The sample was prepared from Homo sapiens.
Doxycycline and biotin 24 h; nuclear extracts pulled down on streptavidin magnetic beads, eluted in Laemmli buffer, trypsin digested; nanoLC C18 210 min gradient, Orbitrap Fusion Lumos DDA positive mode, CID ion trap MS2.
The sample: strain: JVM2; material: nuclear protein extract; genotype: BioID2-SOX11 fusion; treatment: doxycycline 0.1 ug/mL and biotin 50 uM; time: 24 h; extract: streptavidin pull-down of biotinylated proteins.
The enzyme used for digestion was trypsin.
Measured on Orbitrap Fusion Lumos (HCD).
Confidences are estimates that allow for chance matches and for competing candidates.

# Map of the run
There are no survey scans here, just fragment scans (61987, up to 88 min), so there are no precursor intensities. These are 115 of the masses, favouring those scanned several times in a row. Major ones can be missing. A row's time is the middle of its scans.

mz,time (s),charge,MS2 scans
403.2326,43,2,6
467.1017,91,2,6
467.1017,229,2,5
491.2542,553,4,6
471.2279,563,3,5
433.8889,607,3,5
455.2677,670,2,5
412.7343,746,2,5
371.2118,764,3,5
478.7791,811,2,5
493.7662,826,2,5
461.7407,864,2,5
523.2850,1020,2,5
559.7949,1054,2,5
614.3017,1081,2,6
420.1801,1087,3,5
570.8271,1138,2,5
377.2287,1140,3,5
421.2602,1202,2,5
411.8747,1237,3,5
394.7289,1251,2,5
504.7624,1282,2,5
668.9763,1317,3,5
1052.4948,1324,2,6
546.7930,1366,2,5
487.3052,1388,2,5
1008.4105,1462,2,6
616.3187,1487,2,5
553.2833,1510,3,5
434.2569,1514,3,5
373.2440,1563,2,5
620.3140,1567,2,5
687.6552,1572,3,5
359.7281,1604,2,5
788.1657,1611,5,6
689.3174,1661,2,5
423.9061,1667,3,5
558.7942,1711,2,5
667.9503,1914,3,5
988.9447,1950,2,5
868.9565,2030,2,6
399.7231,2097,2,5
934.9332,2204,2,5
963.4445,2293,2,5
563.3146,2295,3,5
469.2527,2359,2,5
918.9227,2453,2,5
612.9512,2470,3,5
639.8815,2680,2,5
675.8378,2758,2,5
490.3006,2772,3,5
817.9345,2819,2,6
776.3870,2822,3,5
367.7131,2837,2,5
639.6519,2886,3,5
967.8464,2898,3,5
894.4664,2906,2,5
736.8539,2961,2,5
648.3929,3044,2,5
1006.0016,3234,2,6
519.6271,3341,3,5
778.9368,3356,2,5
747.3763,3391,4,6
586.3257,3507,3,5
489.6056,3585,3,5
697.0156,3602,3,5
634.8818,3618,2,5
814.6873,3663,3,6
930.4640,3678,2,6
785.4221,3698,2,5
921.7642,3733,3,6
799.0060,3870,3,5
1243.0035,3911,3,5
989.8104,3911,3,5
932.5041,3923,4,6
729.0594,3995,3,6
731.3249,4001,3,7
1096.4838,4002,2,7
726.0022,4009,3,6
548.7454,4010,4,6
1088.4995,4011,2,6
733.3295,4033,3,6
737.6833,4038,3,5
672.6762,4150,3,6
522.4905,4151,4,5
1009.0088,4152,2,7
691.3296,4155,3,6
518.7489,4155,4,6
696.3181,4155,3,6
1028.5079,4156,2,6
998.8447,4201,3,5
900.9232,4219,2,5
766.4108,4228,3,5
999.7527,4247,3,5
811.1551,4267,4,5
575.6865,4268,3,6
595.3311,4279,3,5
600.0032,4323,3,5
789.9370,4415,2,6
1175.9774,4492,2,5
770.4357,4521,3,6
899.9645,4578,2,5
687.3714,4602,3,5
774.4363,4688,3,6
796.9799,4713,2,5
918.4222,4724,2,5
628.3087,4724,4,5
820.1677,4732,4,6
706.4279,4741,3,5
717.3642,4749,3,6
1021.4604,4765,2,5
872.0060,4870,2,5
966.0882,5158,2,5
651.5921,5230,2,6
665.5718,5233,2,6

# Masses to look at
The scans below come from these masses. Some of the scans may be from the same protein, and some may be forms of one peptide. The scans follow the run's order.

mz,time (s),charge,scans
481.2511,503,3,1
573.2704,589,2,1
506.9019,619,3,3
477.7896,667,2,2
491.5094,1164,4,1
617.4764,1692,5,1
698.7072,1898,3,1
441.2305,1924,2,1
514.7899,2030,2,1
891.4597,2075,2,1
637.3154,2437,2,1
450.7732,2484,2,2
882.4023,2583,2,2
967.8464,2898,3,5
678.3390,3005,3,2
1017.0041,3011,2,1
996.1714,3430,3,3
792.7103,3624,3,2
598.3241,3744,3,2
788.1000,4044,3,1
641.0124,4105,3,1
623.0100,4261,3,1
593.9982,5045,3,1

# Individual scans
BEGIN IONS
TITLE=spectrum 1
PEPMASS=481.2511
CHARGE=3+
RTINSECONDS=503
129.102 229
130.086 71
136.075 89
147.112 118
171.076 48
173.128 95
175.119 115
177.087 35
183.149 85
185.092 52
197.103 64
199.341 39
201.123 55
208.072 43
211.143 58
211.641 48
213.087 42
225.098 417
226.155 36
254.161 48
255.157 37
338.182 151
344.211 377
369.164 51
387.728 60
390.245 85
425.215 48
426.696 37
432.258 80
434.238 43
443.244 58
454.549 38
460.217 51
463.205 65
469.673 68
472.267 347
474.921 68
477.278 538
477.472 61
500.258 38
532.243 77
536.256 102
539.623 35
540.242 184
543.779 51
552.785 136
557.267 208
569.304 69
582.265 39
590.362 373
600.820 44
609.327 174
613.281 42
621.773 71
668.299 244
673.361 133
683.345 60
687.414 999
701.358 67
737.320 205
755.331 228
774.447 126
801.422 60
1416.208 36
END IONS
Fragment ions:
internal-IS-CO	173.128
y1	175.119
internal-PL-CO	183.149
internal-SP	185.092
a2	197.103
internal-IS	201.123
internal-PL	211.143
b2	225.098
b3	338.182
y6(2+)	344.211
b7-H2O(2+)	369.164
y7(2+)	387.728
y3	390.245
b4	425.215
b8(2+)	426.696
y8-NH3(2+)	443.244
y4	477.278
b5	540.242
y10-H2O(2+)	543.779
y10(2+)	552.785
y5	590.362
y11-NH3(2+)	600.820
y11(2+)	609.327
b6	668.299
y6	687.414
b7-H2O	737.320
b7	755.331
y7	774.447
Suggested sequence: SHISDQSPLSSKR, confident, 99%

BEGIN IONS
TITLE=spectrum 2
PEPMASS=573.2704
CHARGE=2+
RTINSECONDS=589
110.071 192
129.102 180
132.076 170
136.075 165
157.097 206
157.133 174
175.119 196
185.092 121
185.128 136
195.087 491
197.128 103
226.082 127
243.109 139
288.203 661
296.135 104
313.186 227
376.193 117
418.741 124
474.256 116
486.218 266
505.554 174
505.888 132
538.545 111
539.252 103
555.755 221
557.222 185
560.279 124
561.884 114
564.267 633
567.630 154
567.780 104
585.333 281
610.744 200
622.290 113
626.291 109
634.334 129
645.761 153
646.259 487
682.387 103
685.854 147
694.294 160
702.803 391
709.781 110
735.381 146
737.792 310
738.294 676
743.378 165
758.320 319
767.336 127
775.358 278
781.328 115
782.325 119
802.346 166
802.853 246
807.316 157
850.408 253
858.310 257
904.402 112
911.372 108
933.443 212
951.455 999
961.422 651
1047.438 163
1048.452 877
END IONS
Fragment ions:
imm. H	110.071
y1	175.119
b2	195.087
y2	288.203
b3	296.135
b9(2+)	486.218
precursor-H2O(2+)	564.267
y5	634.334
y6	735.381
y7	850.408
y8-H2O	933.443
y8	951.455
Suggested sequence: GHTDTVC(+57.02)SLR, confident, 99%

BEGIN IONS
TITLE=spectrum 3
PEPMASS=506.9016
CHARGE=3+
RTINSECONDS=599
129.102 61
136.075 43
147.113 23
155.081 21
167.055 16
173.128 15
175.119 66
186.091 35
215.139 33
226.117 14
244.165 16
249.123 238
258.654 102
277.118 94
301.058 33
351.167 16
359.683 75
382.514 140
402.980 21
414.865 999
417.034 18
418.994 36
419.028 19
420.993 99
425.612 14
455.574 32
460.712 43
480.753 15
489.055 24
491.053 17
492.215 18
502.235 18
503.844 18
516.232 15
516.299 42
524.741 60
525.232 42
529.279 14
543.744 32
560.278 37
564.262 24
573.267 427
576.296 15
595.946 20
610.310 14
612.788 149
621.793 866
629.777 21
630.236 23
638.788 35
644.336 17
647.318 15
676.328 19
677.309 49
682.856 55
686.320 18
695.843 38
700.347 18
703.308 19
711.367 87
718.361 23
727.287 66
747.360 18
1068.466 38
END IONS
Fragment ions:
y1	175.119
internal-PQ	226.117
a2	249.123
y4(2+)	258.654
b2	277.118
y6-NH3(2+)	351.167
y6(2+)	359.683
y10(3+)	382.514
y11(3+)	414.865
y8(2+)	460.712
y9-NH3(2+)	516.232
y4	516.299
y9(2+)	524.741
internal-PPQSD	525.232
y10-H2O(2+)	564.262
y10(2+)	573.267
y11-H2O(2+)	612.788
y11(2+)	621.793
internal-PQSDSD	630.236
y12-H2O(2+)	677.309
b6	686.320
y6-H2O	700.347
y6	718.361
Suggested sequence: FEPPQSDSDGQRR, confident, 99%

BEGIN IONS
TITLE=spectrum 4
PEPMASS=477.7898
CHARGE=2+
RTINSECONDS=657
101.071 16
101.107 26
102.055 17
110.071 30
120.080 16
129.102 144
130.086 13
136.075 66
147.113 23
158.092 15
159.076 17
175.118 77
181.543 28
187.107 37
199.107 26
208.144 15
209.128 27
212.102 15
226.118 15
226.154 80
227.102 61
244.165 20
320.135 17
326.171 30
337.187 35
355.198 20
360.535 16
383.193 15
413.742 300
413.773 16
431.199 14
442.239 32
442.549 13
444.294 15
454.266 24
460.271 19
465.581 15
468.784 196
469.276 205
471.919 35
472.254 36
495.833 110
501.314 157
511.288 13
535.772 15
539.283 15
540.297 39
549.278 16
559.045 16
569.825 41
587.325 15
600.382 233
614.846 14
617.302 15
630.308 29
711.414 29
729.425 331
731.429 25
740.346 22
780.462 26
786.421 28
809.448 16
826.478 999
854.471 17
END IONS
Fragment ions:
a1	101.107
imm. E	102.055
y1-NH3	158.092
y1	175.118
internal-PE-CO	199.107
b2-H2O	208.144
b2-NH3	209.128
b2	226.154
internal-PE	227.102
internal-PEV	326.171
b3-H2O	337.187
b3	355.198
internal-PEVG	383.193
y8(2+)	413.742
y4	444.294
b4	454.266
precursor-H2O(2+)	468.784
precursor-NH3(2+)	469.276
y5	501.314
b5	511.288
internal-PEVGGV	539.283
y6	600.382
y7-H2O	711.414
y7	729.425
b8	780.462
y8-NH3	809.448
y8	826.478
Suggested sequence: KPEVGGVIR, confident, 99%

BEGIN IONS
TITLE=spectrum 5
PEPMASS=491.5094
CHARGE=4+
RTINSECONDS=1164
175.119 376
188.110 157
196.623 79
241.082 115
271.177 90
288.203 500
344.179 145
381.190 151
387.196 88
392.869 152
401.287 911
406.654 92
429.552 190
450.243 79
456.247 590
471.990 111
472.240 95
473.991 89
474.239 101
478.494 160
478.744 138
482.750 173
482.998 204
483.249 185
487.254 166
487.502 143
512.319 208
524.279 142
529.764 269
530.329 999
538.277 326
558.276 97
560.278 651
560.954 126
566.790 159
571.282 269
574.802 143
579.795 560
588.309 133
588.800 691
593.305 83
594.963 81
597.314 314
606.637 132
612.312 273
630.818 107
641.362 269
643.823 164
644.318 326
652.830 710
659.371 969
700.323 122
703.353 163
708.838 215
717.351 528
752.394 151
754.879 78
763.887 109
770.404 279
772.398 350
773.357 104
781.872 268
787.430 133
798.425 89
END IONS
Fragment ions:
y1	175.119
y2-NH3	271.177
y2	288.203
b10(3+)	392.869
y3	401.287
internal-LTQE	472.240
precursor-NH3(4+)	487.254
precursor-NH3(4+) isotope	487.502
y4-H2O	512.319
b9-NH3(2+)	529.764
y4	530.329
b9(2+)	538.277
y13(3+)	560.954
b10-H2O(2+)	579.795
b10(2+)	588.800
y14(3+)	593.305
y15(3+)	612.312
y5-H2O	641.362
b11-H2O(2+)	643.823
b11-NH3(2+)	644.318
b11(2+)	652.830
y5	659.371
b12-NH3(2+)	708.838
b12(2+)	717.351
y12-NH3(2+)	763.887
y6-NH3	770.404
y12(2+)	772.398
b13-NH3(2+)	773.357
b13(2+)	781.872
y6	787.430
Suggested sequence: KGPHC(+57.02)ERPLTQEELLR, confident, 99%

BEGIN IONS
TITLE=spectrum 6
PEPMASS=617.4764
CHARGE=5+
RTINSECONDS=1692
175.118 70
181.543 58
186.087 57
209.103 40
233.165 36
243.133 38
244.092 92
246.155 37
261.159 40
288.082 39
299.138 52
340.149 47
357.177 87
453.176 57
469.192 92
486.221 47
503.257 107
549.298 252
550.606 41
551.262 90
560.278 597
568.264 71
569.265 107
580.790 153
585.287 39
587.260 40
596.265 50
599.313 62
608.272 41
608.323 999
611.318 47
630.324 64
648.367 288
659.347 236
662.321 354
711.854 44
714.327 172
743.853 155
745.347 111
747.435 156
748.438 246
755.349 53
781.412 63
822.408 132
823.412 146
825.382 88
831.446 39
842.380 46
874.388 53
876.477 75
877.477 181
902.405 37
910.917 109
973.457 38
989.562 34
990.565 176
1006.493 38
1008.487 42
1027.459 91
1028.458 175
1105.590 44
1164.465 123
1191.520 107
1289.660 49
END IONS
Fragment ions:
y1	175.118
internal-DGD	288.082
b4	551.262
y10(2+)	580.790
y11-CH4SO(2+)	630.324
y11(2+)	662.321
y12-CH4SO(2+)	711.854
b5	714.327
y12(2+)	743.853
y6	781.412
y13(2+)	825.382
y15-NH3(2+)	902.405
y15(2+)	910.917
precursor(3+)	1028.458
b9	1164.465
Suggested sequence: KVC(+57.02)YYYDGDVGNYYYGQGHPM(+15.99)KPHR, fairly confident, 90%

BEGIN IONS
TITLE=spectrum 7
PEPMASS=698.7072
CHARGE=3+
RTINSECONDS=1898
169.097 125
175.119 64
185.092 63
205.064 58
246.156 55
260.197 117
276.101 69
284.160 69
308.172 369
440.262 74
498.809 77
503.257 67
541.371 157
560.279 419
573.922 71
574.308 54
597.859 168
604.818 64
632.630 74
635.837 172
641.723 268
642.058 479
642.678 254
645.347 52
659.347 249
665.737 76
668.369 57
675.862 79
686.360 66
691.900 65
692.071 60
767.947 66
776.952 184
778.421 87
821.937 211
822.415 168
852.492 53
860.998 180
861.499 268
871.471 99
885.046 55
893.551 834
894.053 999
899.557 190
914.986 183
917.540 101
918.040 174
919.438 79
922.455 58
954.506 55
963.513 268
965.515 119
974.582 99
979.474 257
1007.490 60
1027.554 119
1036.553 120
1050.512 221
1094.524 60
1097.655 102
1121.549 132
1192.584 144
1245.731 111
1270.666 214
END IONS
Fragment ions:
b2	169.097
y1	175.119
y2	246.156
y4	440.262
y13(2+)	635.837
y20(3+)	642.678
y14(2+)	686.360
y16(2+)	778.421
y17(2+)	821.937
y18(2+)	871.471
y19(2+)	914.986
y20-H2O(2+)	954.506
y20(2+)	963.513
y10	965.515
y11	1036.553
y13	1270.666
Suggested sequence: PAPSVSALTPHAGTGPVNPPAR, confident, 99%

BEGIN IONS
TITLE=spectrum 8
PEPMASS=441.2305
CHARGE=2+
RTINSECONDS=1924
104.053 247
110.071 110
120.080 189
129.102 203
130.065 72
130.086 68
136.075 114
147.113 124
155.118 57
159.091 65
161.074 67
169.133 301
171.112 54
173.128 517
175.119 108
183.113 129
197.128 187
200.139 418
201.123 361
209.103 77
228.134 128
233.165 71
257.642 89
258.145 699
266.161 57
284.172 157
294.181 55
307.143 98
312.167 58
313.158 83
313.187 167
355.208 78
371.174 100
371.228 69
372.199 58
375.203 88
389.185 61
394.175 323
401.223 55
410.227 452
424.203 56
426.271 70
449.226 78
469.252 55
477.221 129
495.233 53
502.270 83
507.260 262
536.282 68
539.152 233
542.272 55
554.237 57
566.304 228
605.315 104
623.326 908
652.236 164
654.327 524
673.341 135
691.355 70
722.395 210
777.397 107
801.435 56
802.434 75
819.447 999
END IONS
Fragment ions:
imm. F	120.080
y1-H2O	129.102
y1-NH3	130.086
y1	147.113
a2	200.139
b2	228.134
y2	307.143
b3	375.203
y3	394.175
y4	507.260
y5	654.327
Suggested sequence: NLFISC(+57.02)K, confident, 98%
Apparently also in the isolation window: ISLGMPVGPNAHK/3 at m/z 440.91, with b2 201.123, y2 284.172, y3 355.208, b4 371.228, y4 469.252, b5 502.270, y5 566.304, y6 623.326, y7 722.395, y8 819.447

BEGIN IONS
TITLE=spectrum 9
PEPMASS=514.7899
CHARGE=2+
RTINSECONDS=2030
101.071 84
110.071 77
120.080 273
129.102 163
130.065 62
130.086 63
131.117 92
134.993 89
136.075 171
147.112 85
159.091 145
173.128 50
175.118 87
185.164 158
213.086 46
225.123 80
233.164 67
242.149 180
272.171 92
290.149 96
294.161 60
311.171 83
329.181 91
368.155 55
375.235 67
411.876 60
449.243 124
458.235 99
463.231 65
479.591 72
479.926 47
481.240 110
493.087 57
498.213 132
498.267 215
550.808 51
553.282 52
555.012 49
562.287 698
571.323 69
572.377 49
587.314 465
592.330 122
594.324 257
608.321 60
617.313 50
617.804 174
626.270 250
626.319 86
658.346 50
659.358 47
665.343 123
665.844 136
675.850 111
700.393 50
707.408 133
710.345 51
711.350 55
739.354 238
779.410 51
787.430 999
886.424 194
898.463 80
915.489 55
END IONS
Fragment ions:
imm. Q	101.071
y1	175.118
b2-NH3	225.123
b2	242.149
y5(2+)	294.161
b3-H2O	311.171
b3	329.181
y3	375.235
y8-H2O(2+)	449.243
y5	587.314
y6	700.393
y7	787.430
y8-NH3	898.463
y8	915.489
Suggested sequence: IQSLPDLSR, confident, 99%

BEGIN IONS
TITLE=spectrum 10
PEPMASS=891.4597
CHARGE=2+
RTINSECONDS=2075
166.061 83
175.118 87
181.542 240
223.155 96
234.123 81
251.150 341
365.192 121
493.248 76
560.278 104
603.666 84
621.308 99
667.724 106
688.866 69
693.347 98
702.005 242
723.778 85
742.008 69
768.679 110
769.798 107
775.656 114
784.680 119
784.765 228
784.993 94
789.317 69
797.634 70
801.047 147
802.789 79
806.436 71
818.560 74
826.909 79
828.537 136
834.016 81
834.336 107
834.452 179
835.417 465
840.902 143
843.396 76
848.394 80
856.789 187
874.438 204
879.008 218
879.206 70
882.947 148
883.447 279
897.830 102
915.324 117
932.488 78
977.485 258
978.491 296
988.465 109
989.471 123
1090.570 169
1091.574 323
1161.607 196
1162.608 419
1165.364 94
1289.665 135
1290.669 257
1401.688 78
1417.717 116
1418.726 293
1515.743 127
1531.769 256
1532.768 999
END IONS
Fragment ions:
y1	175.118
a2	223.155
b2	251.150
b3	365.192
b4	493.248
b5	621.308
precursor-NH3(2+)	882.947
precursor-NH3(2+) isotope	883.447
y9	977.485
y9 isotope	978.491
y10	1090.570
y11	1161.607
y12	1289.665
y13	1417.717
y14	1531.769
Suggested sequence: LHNQQALSSSIEEGLR, fairly confident, 90%

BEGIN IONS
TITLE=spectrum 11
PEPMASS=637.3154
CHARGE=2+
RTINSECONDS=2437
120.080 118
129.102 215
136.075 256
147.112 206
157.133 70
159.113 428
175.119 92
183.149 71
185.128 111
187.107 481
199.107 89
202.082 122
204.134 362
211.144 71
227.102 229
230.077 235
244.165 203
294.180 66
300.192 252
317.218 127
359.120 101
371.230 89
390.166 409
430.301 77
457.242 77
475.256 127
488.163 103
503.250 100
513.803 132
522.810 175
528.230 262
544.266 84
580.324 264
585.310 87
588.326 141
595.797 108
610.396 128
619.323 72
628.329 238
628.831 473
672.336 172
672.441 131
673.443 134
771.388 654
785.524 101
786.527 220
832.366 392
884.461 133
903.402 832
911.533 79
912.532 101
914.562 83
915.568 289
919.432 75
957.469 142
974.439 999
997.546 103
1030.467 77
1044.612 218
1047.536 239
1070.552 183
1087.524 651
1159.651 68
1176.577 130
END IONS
Fragment ions:
imm. F	120.080
y1-H2O	129.102
imm. Y	136.075
y1	147.112
a2	159.113
b2	187.107
y2	294.180
b3	300.192
b4	371.230
y3	457.242
y9(2+)	544.266
y5	672.336
y6	832.366
y7	903.402
y8	974.439
y9	1087.524
Suggested sequence: SVLAAC(+57.02)SQYFK, confident, 99%

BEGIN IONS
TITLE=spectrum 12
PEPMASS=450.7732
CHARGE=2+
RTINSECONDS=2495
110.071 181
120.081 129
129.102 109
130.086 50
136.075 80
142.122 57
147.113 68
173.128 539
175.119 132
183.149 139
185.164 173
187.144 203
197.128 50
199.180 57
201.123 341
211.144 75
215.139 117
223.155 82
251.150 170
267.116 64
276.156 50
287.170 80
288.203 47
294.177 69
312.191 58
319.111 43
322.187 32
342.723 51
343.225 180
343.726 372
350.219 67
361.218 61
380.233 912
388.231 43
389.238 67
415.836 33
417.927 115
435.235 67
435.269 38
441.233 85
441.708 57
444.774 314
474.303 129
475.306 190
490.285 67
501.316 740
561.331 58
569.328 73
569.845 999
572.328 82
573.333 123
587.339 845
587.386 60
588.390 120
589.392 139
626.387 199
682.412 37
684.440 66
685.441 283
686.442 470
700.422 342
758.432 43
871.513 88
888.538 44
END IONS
Fragment ions:
y1-H2O	129.102
y1-NH3	130.086
y1	147.113
a2	173.128
b2	201.123
y2	276.156
y5(2+)	294.177
y3	389.238
internal-PTLE	441.233
y4	490.285
y5-H2O	569.328
y5	587.339
y6-H2O	682.412
y6	700.422
Suggested sequence: SLIPTLEK, confident, 99%
Apparently also in the isolation window: LTPLLSVR/2 at m/z 449.79, with y1 175.119, b2 215.139, b3 312.191, y3 361.218, y4 474.303, y5 587.386, y6 684.440

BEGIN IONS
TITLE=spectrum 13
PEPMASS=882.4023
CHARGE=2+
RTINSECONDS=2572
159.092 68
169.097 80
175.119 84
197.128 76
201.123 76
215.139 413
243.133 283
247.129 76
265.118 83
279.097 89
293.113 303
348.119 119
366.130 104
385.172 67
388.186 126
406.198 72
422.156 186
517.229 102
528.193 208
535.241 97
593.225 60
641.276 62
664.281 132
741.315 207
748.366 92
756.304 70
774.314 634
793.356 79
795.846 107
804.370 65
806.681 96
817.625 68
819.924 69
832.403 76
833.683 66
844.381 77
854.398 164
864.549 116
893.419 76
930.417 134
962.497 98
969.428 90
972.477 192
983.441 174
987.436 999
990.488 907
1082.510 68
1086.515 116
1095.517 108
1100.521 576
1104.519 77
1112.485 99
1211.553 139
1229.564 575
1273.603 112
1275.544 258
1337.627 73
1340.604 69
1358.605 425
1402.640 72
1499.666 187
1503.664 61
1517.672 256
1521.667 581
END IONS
Fragment ions:
a2	215.139
b2	243.133
y2	247.129
internal-YE-CO	265.118
internal-YE	293.113
b3-H2O	388.186
b3	406.198
internal-YEE	422.156
b4-H2O	517.229
internal-PGEED	528.193
b4	535.241
internal-PGEEDL	641.276
b5	664.281
y7-H2O	756.304
y7	774.314
y8	930.417
a8	962.497
y9-H2O	969.428
b8-H2O	972.477
y9	987.436
b8	990.488
y10-H2O	1082.510
y10	1100.521
y11-H2O	1211.553
y11	1229.564
b11	1273.603
y12-H2O	1340.604
y12	1358.605
b12	1402.640
b13-H2O	1499.666
y13-H2O	1503.664
b13	1517.672
y13	1521.667
Suggested sequence: EIYEELGRPGEEDLD, confident, 99%

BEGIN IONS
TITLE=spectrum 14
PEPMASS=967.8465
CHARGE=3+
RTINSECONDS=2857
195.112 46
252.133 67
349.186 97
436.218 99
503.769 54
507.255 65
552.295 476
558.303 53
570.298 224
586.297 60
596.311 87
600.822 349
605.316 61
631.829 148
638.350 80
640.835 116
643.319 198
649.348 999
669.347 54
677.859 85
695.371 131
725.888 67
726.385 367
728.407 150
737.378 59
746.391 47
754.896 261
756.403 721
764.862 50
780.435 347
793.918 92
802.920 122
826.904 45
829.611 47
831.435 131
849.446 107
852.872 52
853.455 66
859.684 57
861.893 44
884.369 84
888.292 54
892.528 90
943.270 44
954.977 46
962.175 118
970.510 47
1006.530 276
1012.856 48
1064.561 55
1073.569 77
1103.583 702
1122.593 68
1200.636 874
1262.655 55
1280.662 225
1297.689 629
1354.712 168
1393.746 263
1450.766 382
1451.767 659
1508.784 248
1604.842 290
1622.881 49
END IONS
Fragment ions:
internal-PP	195.112
internal-PGP	252.133
internal-PGPP	349.186
y10(2+)	503.769
y11(2+)	552.295
a5	558.303
y6	570.298
b5	586.297
b12-H2O(2+)	596.311
y12(2+)	600.822
b12(2+)	605.316
b13-H2O(2+)	631.829
b13(2+)	640.835
b6	643.319
y13(2+)	649.348
y14-NH3(2+)	669.347
y14(2+)	677.859
b15(2+)	725.888
y15(2+)	726.385
a7	728.407
y16(2+)	754.896
b7	756.403
y8	780.435
b17-H2O(2+)	793.918
b17(2+)	802.920
b8	853.455
precursor-NH3(3+)	962.175
y10	1006.530
y23-H2O(2+)	1064.561
y23(2+)	1073.569
y11	1103.583
b11	1122.593
y12	1200.636
b13	1280.662
y13	1297.689
y14	1354.712
b14	1393.746
b15	1450.766
y15	1451.767
y16	1508.784
b17	1604.842
Suggested sequence: YITAHGLPPTASALGPGPPPPEPLPGSGPR, confident, 99%

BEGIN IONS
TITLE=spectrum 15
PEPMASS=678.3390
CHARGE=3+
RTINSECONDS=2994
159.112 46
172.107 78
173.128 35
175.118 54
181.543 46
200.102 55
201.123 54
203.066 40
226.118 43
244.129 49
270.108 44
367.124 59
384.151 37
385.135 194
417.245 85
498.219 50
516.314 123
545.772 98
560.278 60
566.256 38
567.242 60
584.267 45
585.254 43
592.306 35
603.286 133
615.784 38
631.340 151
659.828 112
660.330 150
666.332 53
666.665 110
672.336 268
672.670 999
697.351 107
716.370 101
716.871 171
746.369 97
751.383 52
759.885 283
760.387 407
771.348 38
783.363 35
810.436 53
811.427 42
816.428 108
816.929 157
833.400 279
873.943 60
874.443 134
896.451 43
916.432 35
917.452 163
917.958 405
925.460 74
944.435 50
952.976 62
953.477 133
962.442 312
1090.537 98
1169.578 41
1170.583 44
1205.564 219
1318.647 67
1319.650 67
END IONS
Fragment ions:
a2	172.107
internal-LS-CO	173.128
y1	175.118
b2	200.102
internal-LS	201.123
internal-SD	203.066
internal-DK	244.129
b3-NH3	270.108
b4-H2O	384.151
b4-NH3	385.135
y3	417.245
b5-NH3	498.219
y4	516.314
y9(2+)	545.772
b6-H2O	584.267
b6-NH3	585.254
y10(2+)	603.286
y5	631.340
y11(2+)	659.828
y11(2+) isotope	660.330
precursor-H2O(3+)	672.336
precursor-NH3(3+)	672.670
b7-H2O	697.351
y12(2+)	716.370
y12(2+) isotope	716.871
y6	746.369
y13(2+)	759.885
y13(2+) isotope	760.387
b8-H2O	810.436
y14(2+)	816.428
y14(2+) isotope	816.929
y7	833.400
y15(2+)	873.943
y16(2+)	917.452
b9-H2O	925.460
y8-H2O	944.435
y17(2+)	952.976
y17(2+) isotope	953.477
y8	962.442
y9	1090.537
y10	1205.564
y11	1318.647
y11 isotope	1319.650
Suggested sequence: QASDLSLIDKESDDVLER, confident, 99%

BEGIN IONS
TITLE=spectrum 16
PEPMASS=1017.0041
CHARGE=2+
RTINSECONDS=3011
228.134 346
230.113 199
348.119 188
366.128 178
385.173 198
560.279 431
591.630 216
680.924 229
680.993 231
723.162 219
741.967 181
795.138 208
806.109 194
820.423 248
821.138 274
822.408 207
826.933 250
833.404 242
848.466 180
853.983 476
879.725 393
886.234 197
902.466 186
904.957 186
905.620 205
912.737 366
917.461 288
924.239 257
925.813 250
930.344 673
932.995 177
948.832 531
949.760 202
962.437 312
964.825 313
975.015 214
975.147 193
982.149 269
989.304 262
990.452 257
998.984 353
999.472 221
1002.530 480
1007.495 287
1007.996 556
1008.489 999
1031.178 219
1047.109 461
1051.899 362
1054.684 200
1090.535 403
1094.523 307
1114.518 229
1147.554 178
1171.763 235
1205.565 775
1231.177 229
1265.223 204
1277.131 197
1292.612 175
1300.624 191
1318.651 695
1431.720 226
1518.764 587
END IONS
The same neutral mass as scan 15, in a different charge state and at about the same time. The peaks in common include that scan's y7, y8, y9, y10, y11 and y16(2+).
Fragment ions:
y7	833.404
y16(2+)	917.461
y8	962.437
precursor-H2O(2+)	1007.996
precursor-NH3(2+)	1008.489
y9	1090.535
y10	1205.565
y11-H2O	1300.624
y11	1318.651
y12	1431.720
y13	1518.764
Suggested sequence: QASDLSLIDKESDDVLER, fairly confident, 90%

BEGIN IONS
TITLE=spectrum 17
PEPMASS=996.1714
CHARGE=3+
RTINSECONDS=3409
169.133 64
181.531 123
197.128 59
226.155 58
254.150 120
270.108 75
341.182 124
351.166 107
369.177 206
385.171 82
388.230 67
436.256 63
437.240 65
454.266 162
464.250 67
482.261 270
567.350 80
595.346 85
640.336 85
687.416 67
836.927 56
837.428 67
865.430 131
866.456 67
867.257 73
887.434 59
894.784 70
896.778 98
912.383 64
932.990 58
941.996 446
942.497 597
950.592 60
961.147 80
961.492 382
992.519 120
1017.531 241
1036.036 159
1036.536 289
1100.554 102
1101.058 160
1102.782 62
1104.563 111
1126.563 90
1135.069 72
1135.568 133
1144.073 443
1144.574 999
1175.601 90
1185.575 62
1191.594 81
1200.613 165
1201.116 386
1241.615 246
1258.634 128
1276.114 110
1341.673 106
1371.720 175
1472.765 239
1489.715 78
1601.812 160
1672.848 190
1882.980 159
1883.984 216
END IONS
Fragment ions: -
Suggested sequence: no confident match

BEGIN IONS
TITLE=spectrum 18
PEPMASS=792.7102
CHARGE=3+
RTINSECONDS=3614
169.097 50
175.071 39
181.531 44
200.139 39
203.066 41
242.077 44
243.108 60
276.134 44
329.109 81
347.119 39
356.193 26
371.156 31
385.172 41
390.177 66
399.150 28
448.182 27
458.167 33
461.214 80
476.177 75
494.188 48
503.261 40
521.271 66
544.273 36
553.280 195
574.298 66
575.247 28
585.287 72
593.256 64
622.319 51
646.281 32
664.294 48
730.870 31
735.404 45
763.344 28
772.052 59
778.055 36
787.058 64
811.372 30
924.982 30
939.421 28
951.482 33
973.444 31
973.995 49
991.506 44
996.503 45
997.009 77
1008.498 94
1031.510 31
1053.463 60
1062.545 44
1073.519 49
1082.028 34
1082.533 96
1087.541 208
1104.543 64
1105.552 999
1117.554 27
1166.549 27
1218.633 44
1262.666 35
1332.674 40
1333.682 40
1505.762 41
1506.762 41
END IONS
Fragment ions:
a2	175.071
y2-H2O	200.139
b2	203.066
b3-H2O	242.077
b4-H2O	329.109
b4	347.119
internal-QNI	356.193
internal-PGSE	371.156
internal-FQN	390.177
internal-AFQN	461.214
b5-H2O	476.177
b5	494.188
internal-FQNI	503.261
y5-H2O	521.271
b6-H2O	575.247
b6	593.256
b7-H2O	646.281
b7	664.294
b9	939.421
b10	1053.463
y20(2+)	1087.541
b11	1166.549
Suggested sequence: DSGSFVAFQNIPGSELM(+57.02)SSFAK, doubtful, 35%

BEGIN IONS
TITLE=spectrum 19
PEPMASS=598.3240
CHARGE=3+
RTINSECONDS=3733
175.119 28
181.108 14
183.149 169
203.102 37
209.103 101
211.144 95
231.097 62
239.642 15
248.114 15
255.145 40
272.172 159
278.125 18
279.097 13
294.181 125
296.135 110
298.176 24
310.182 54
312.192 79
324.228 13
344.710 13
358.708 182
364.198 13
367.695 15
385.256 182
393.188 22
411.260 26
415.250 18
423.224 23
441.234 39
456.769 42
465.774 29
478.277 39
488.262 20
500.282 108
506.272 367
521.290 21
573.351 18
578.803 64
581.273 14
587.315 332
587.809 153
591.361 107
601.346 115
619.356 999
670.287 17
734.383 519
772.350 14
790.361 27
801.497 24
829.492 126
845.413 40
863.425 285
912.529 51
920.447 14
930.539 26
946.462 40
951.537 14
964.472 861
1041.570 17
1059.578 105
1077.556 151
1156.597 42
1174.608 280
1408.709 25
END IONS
Fragment ions:
y1	175.119
a2	181.108
internal-PI-CO	183.149
internal-TE-CO	203.102
b2	209.103
internal-PI	211.144
internal-TE	231.097
y2-NH3	255.145
y2	272.172
b3-H2O	278.125
internal-PIT-H2O	294.181
b3	296.135
internal-SPI	298.176
b6(2+)	310.182
internal-PIT	312.192
internal-PIL	324.228
b7(2+)	358.708
y6(2+)	367.695
y3	385.256
b4	393.188
internal-SPIL	411.260
b8(2+)	415.250
internal-PITE	441.234
b9-H2O(2+)	456.769
b9(2+)	465.774
a5	478.277
b5-H2O	488.262
y4	500.282
b5	506.272
b10-H2O(2+)	521.290
y10-H2O(2+)	578.803
y5	587.315
y10(2+)	587.809
a6	591.361
b6-H2O	601.346
b6	619.356
y6	734.383
a8	801.497
b8	829.492
y7-H2O	845.413
y7	863.425
b9-H2O	912.529
b9	930.539
y8-H2O	946.462
y8	964.472
b10-H2O	1041.570
b10	1059.578
y9	1077.556
y10-H2O	1156.597
y10	1174.608
b13	1408.709
Suggested sequence: HASPILPITEFSDIPR, confident, 99%

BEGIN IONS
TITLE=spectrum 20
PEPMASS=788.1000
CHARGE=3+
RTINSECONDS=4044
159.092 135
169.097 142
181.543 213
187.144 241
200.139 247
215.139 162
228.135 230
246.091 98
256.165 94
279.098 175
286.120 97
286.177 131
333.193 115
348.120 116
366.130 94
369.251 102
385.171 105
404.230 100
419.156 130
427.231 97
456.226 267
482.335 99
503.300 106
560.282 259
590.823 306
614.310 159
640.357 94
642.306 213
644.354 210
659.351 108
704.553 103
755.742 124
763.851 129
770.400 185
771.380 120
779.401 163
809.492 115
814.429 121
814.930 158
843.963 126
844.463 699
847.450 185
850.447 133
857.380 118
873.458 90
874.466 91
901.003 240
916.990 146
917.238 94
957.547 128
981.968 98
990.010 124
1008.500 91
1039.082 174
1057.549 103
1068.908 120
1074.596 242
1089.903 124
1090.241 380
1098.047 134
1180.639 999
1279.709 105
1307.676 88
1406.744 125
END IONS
Fragment ions:
a2	187.144
b2	215.139
b3	286.177
y5-H2O	659.351
y14(2+)	844.463
y15(2+)	901.003
y16(2+)	957.547
y17(2+)	1039.082
y18(2+)	1074.596
y10	1307.676
y11	1406.744
Suggested sequence: TLAYLLPAIVHIN(+0.98)HQPYLER, tentative, 55%; TLAYLLPAIVHINHQ(+0.98)PYLER, doubtful, 20%
These differ only in where the modification sits.

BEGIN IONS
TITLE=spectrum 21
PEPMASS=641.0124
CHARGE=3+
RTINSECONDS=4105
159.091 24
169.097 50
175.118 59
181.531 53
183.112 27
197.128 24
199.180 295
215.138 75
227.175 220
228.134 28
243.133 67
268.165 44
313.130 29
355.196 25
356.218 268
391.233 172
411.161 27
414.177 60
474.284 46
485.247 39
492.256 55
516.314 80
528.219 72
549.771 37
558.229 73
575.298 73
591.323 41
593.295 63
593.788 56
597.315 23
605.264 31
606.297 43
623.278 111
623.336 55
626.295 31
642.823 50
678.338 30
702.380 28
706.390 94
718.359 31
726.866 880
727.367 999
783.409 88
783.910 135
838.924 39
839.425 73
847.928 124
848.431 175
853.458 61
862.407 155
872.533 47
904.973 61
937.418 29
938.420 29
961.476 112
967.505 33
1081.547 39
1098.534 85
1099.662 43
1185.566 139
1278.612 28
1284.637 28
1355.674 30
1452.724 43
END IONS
Fragment ions:
internal-PA	169.097
y1	175.118
a2	199.180
internal-LE-CO	215.138
b2	227.175
internal-LE	243.133
internal-PAV	268.165
internal-PAVS	355.196
b3	356.218
internal-PAVSH	492.256
y4	516.314
y9(2+)	549.771
internal-PAVSHV	591.323
y11(2+)	642.823
y12(2+)	678.338
y6	702.380
y13-NH3(2+)	718.359
y13(2+)	726.866
y13(2+) isotope	727.367
y14(2+)	783.409
y14(2+) isotope	783.910
y15-H2O(2+)	838.924
y15-H2O(2+) isotope	839.425
y15(2+)	847.928
y15(2+) isotope	848.431
y7	862.407
y8	961.476
y9	1098.534
y10	1185.566
y11	1284.637
y12	1355.674
y13	1452.724
Suggested sequence: LLEIPAVSHVC(+57.02)ADLLDR, confident, 99%

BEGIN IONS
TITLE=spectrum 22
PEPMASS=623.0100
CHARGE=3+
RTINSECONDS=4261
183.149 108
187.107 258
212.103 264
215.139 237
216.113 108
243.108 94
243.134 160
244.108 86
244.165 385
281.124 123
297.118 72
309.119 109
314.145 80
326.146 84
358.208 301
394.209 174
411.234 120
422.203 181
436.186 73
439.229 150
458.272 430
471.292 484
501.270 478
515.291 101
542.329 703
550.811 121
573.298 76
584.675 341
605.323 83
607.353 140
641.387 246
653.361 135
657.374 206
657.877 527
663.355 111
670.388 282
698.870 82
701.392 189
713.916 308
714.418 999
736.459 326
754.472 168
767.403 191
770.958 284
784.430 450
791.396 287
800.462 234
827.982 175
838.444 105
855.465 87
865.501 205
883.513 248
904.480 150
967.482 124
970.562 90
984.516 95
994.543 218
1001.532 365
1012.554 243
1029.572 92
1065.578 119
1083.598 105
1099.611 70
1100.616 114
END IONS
Fragment ions:
internal-NP	212.103
a2	215.139
internal-NQ	243.108
b2	243.134
y2	244.165
internal-ANQ	314.145
y3	358.208
y4	471.292
b5	641.387
y6-NH3	653.361
b11(2+)	663.355
y6	670.388
b12(2+)	698.870
b6-H2O	736.459
b6	754.472
y7-NH3	767.403
y7	784.430
y8-NH3	838.444
y8	855.465
b7-H2O	865.501
b7	883.513
y9-NH3	967.482
y9	984.516
b8-H2O	994.543
b8	1012.554
b9-H2O	1065.578
b9	1083.598
Suggested sequence: ELIK(+58.01)VLEEANQAINPK, leaning, 70%

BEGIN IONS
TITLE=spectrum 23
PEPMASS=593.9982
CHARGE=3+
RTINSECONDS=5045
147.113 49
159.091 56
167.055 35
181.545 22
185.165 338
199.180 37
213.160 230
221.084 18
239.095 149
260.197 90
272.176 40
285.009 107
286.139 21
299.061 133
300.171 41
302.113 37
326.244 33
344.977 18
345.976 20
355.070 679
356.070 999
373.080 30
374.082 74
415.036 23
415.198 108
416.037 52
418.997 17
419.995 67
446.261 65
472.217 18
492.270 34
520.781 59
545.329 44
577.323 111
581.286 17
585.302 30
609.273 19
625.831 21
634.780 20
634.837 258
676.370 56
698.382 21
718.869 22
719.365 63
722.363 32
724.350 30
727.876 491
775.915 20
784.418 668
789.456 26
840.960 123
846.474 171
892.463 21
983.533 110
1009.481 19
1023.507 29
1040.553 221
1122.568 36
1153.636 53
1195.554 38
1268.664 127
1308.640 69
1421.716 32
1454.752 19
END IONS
Fragment ions:
y1	147.113
imm. W	159.091
a2	185.165
b2	213.160
y2	260.197
internal-LW-CO	272.176
internal-DIG	286.139
internal-LW	300.171
internal-WD	302.113
b3	326.244
internal-LWD	415.198
y4	446.261
internal-WDIG	472.217
y9(2+)	492.270
y10(2+)	520.781
y5	545.329
y11(2+)	577.323
y12-H2O(2+)	625.831
y12(2+)	634.837
y6	676.370
y13-H2O(2+)	718.869
y13-NH3(2+)	719.365
y13(2+)	727.876
y14(2+)	784.418
y7	789.456
y15(2+)	840.960
y8	846.474
y9	983.533
y10	1040.553
y11	1153.636
y12	1268.664
y13	1454.752
Suggested sequence: VLLWDIGHGLMVGELK, confident, 99%

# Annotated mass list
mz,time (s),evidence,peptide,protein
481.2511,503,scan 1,SHISDQSPLSSKR,TMPO
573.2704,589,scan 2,GHTDTVC(+57.02)SLR,TAF5
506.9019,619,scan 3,FEPPQSDSDGQRR,U2SURP
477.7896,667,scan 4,KPEVGGVIR,MRPL11
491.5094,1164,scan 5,KGPHC(+57.02)ERPLTQEELLR,VPS72
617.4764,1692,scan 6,KVC(+57.02)YYYDGDVGNYYYGQGHPM(+15.99)KPHR,HDAC1
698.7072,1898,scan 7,PAPSVSALTPHAGTGPVNPPAR,VPS72
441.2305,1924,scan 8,NLFISC(+57.02)K,TMPO
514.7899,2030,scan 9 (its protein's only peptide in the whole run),IQSLPDLSR,RPRD1A (rests on one peptide)
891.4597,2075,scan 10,LHNQQALSSSIEEGLR,RING1
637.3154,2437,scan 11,SVLAAC(+57.02)SQYFK,ZBTB7A
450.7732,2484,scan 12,SLIPTLEK,PUM3 (or a close relative)
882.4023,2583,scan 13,EIYEELGRPGEEDLD,ZMYM3
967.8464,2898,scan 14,YITAHGLPPTASALGPGPPPPEPLPGSGPR,VPS72
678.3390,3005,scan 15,QASDLSLIDKESDDVLER,TAF5
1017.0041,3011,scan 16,QASDLSLIDKESDDVLER,TAF5
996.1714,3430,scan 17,no label,-
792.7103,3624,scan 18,DSGSFVAFQNIPGSELM(+57.02)SSFAK (only a guess),"TMPO, if the peptide is right"
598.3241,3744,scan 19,HASPILPITEFSDIPR,TMPO
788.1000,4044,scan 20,TLAYLLPAIVHIN(+0.98)HQPYLER (uncertain),"DDX17, if the peptide is right"
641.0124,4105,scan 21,LLEIPAVSHVC(+57.02)ADLLDR,ZBTB7A
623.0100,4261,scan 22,ELIK(+58.01)VLEEANQAINPK (uncertain),"DDX17, if the peptide is right"
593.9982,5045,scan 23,VLLWDIGHGLMVGELK,TAF5

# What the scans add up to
- Scans 1 and 8: 2 peptides of Lamina-associated polypeptide 2, isoform alpha (TMPO, P42166). These scans cover residues 275-281 and 345-357 of its 694 residues. Scan 18 may belong here too.
- Scans 2, 15, 16 and 23: 3 peptides of Transcription initiation factor TFIID subunit 5 (TAF5, Q15542). These scans cover residues 509-526 and 693-718 of its 800 residues.
- Scans 5, 7 and 14: 3 peptides of Vacuolar protein sorting-associated protein 72 homolog (VPS72, Q15906). These scans cover residues 159-174, 239-260 and 326-355 of its 364 residues.
- Scans 11 and 21: 2 peptides of Zinc finger and BTB domain-containing protein 7A (ZBTB7A, O95365). These scans cover residues 50-60 and 113-129 of its 584 residues.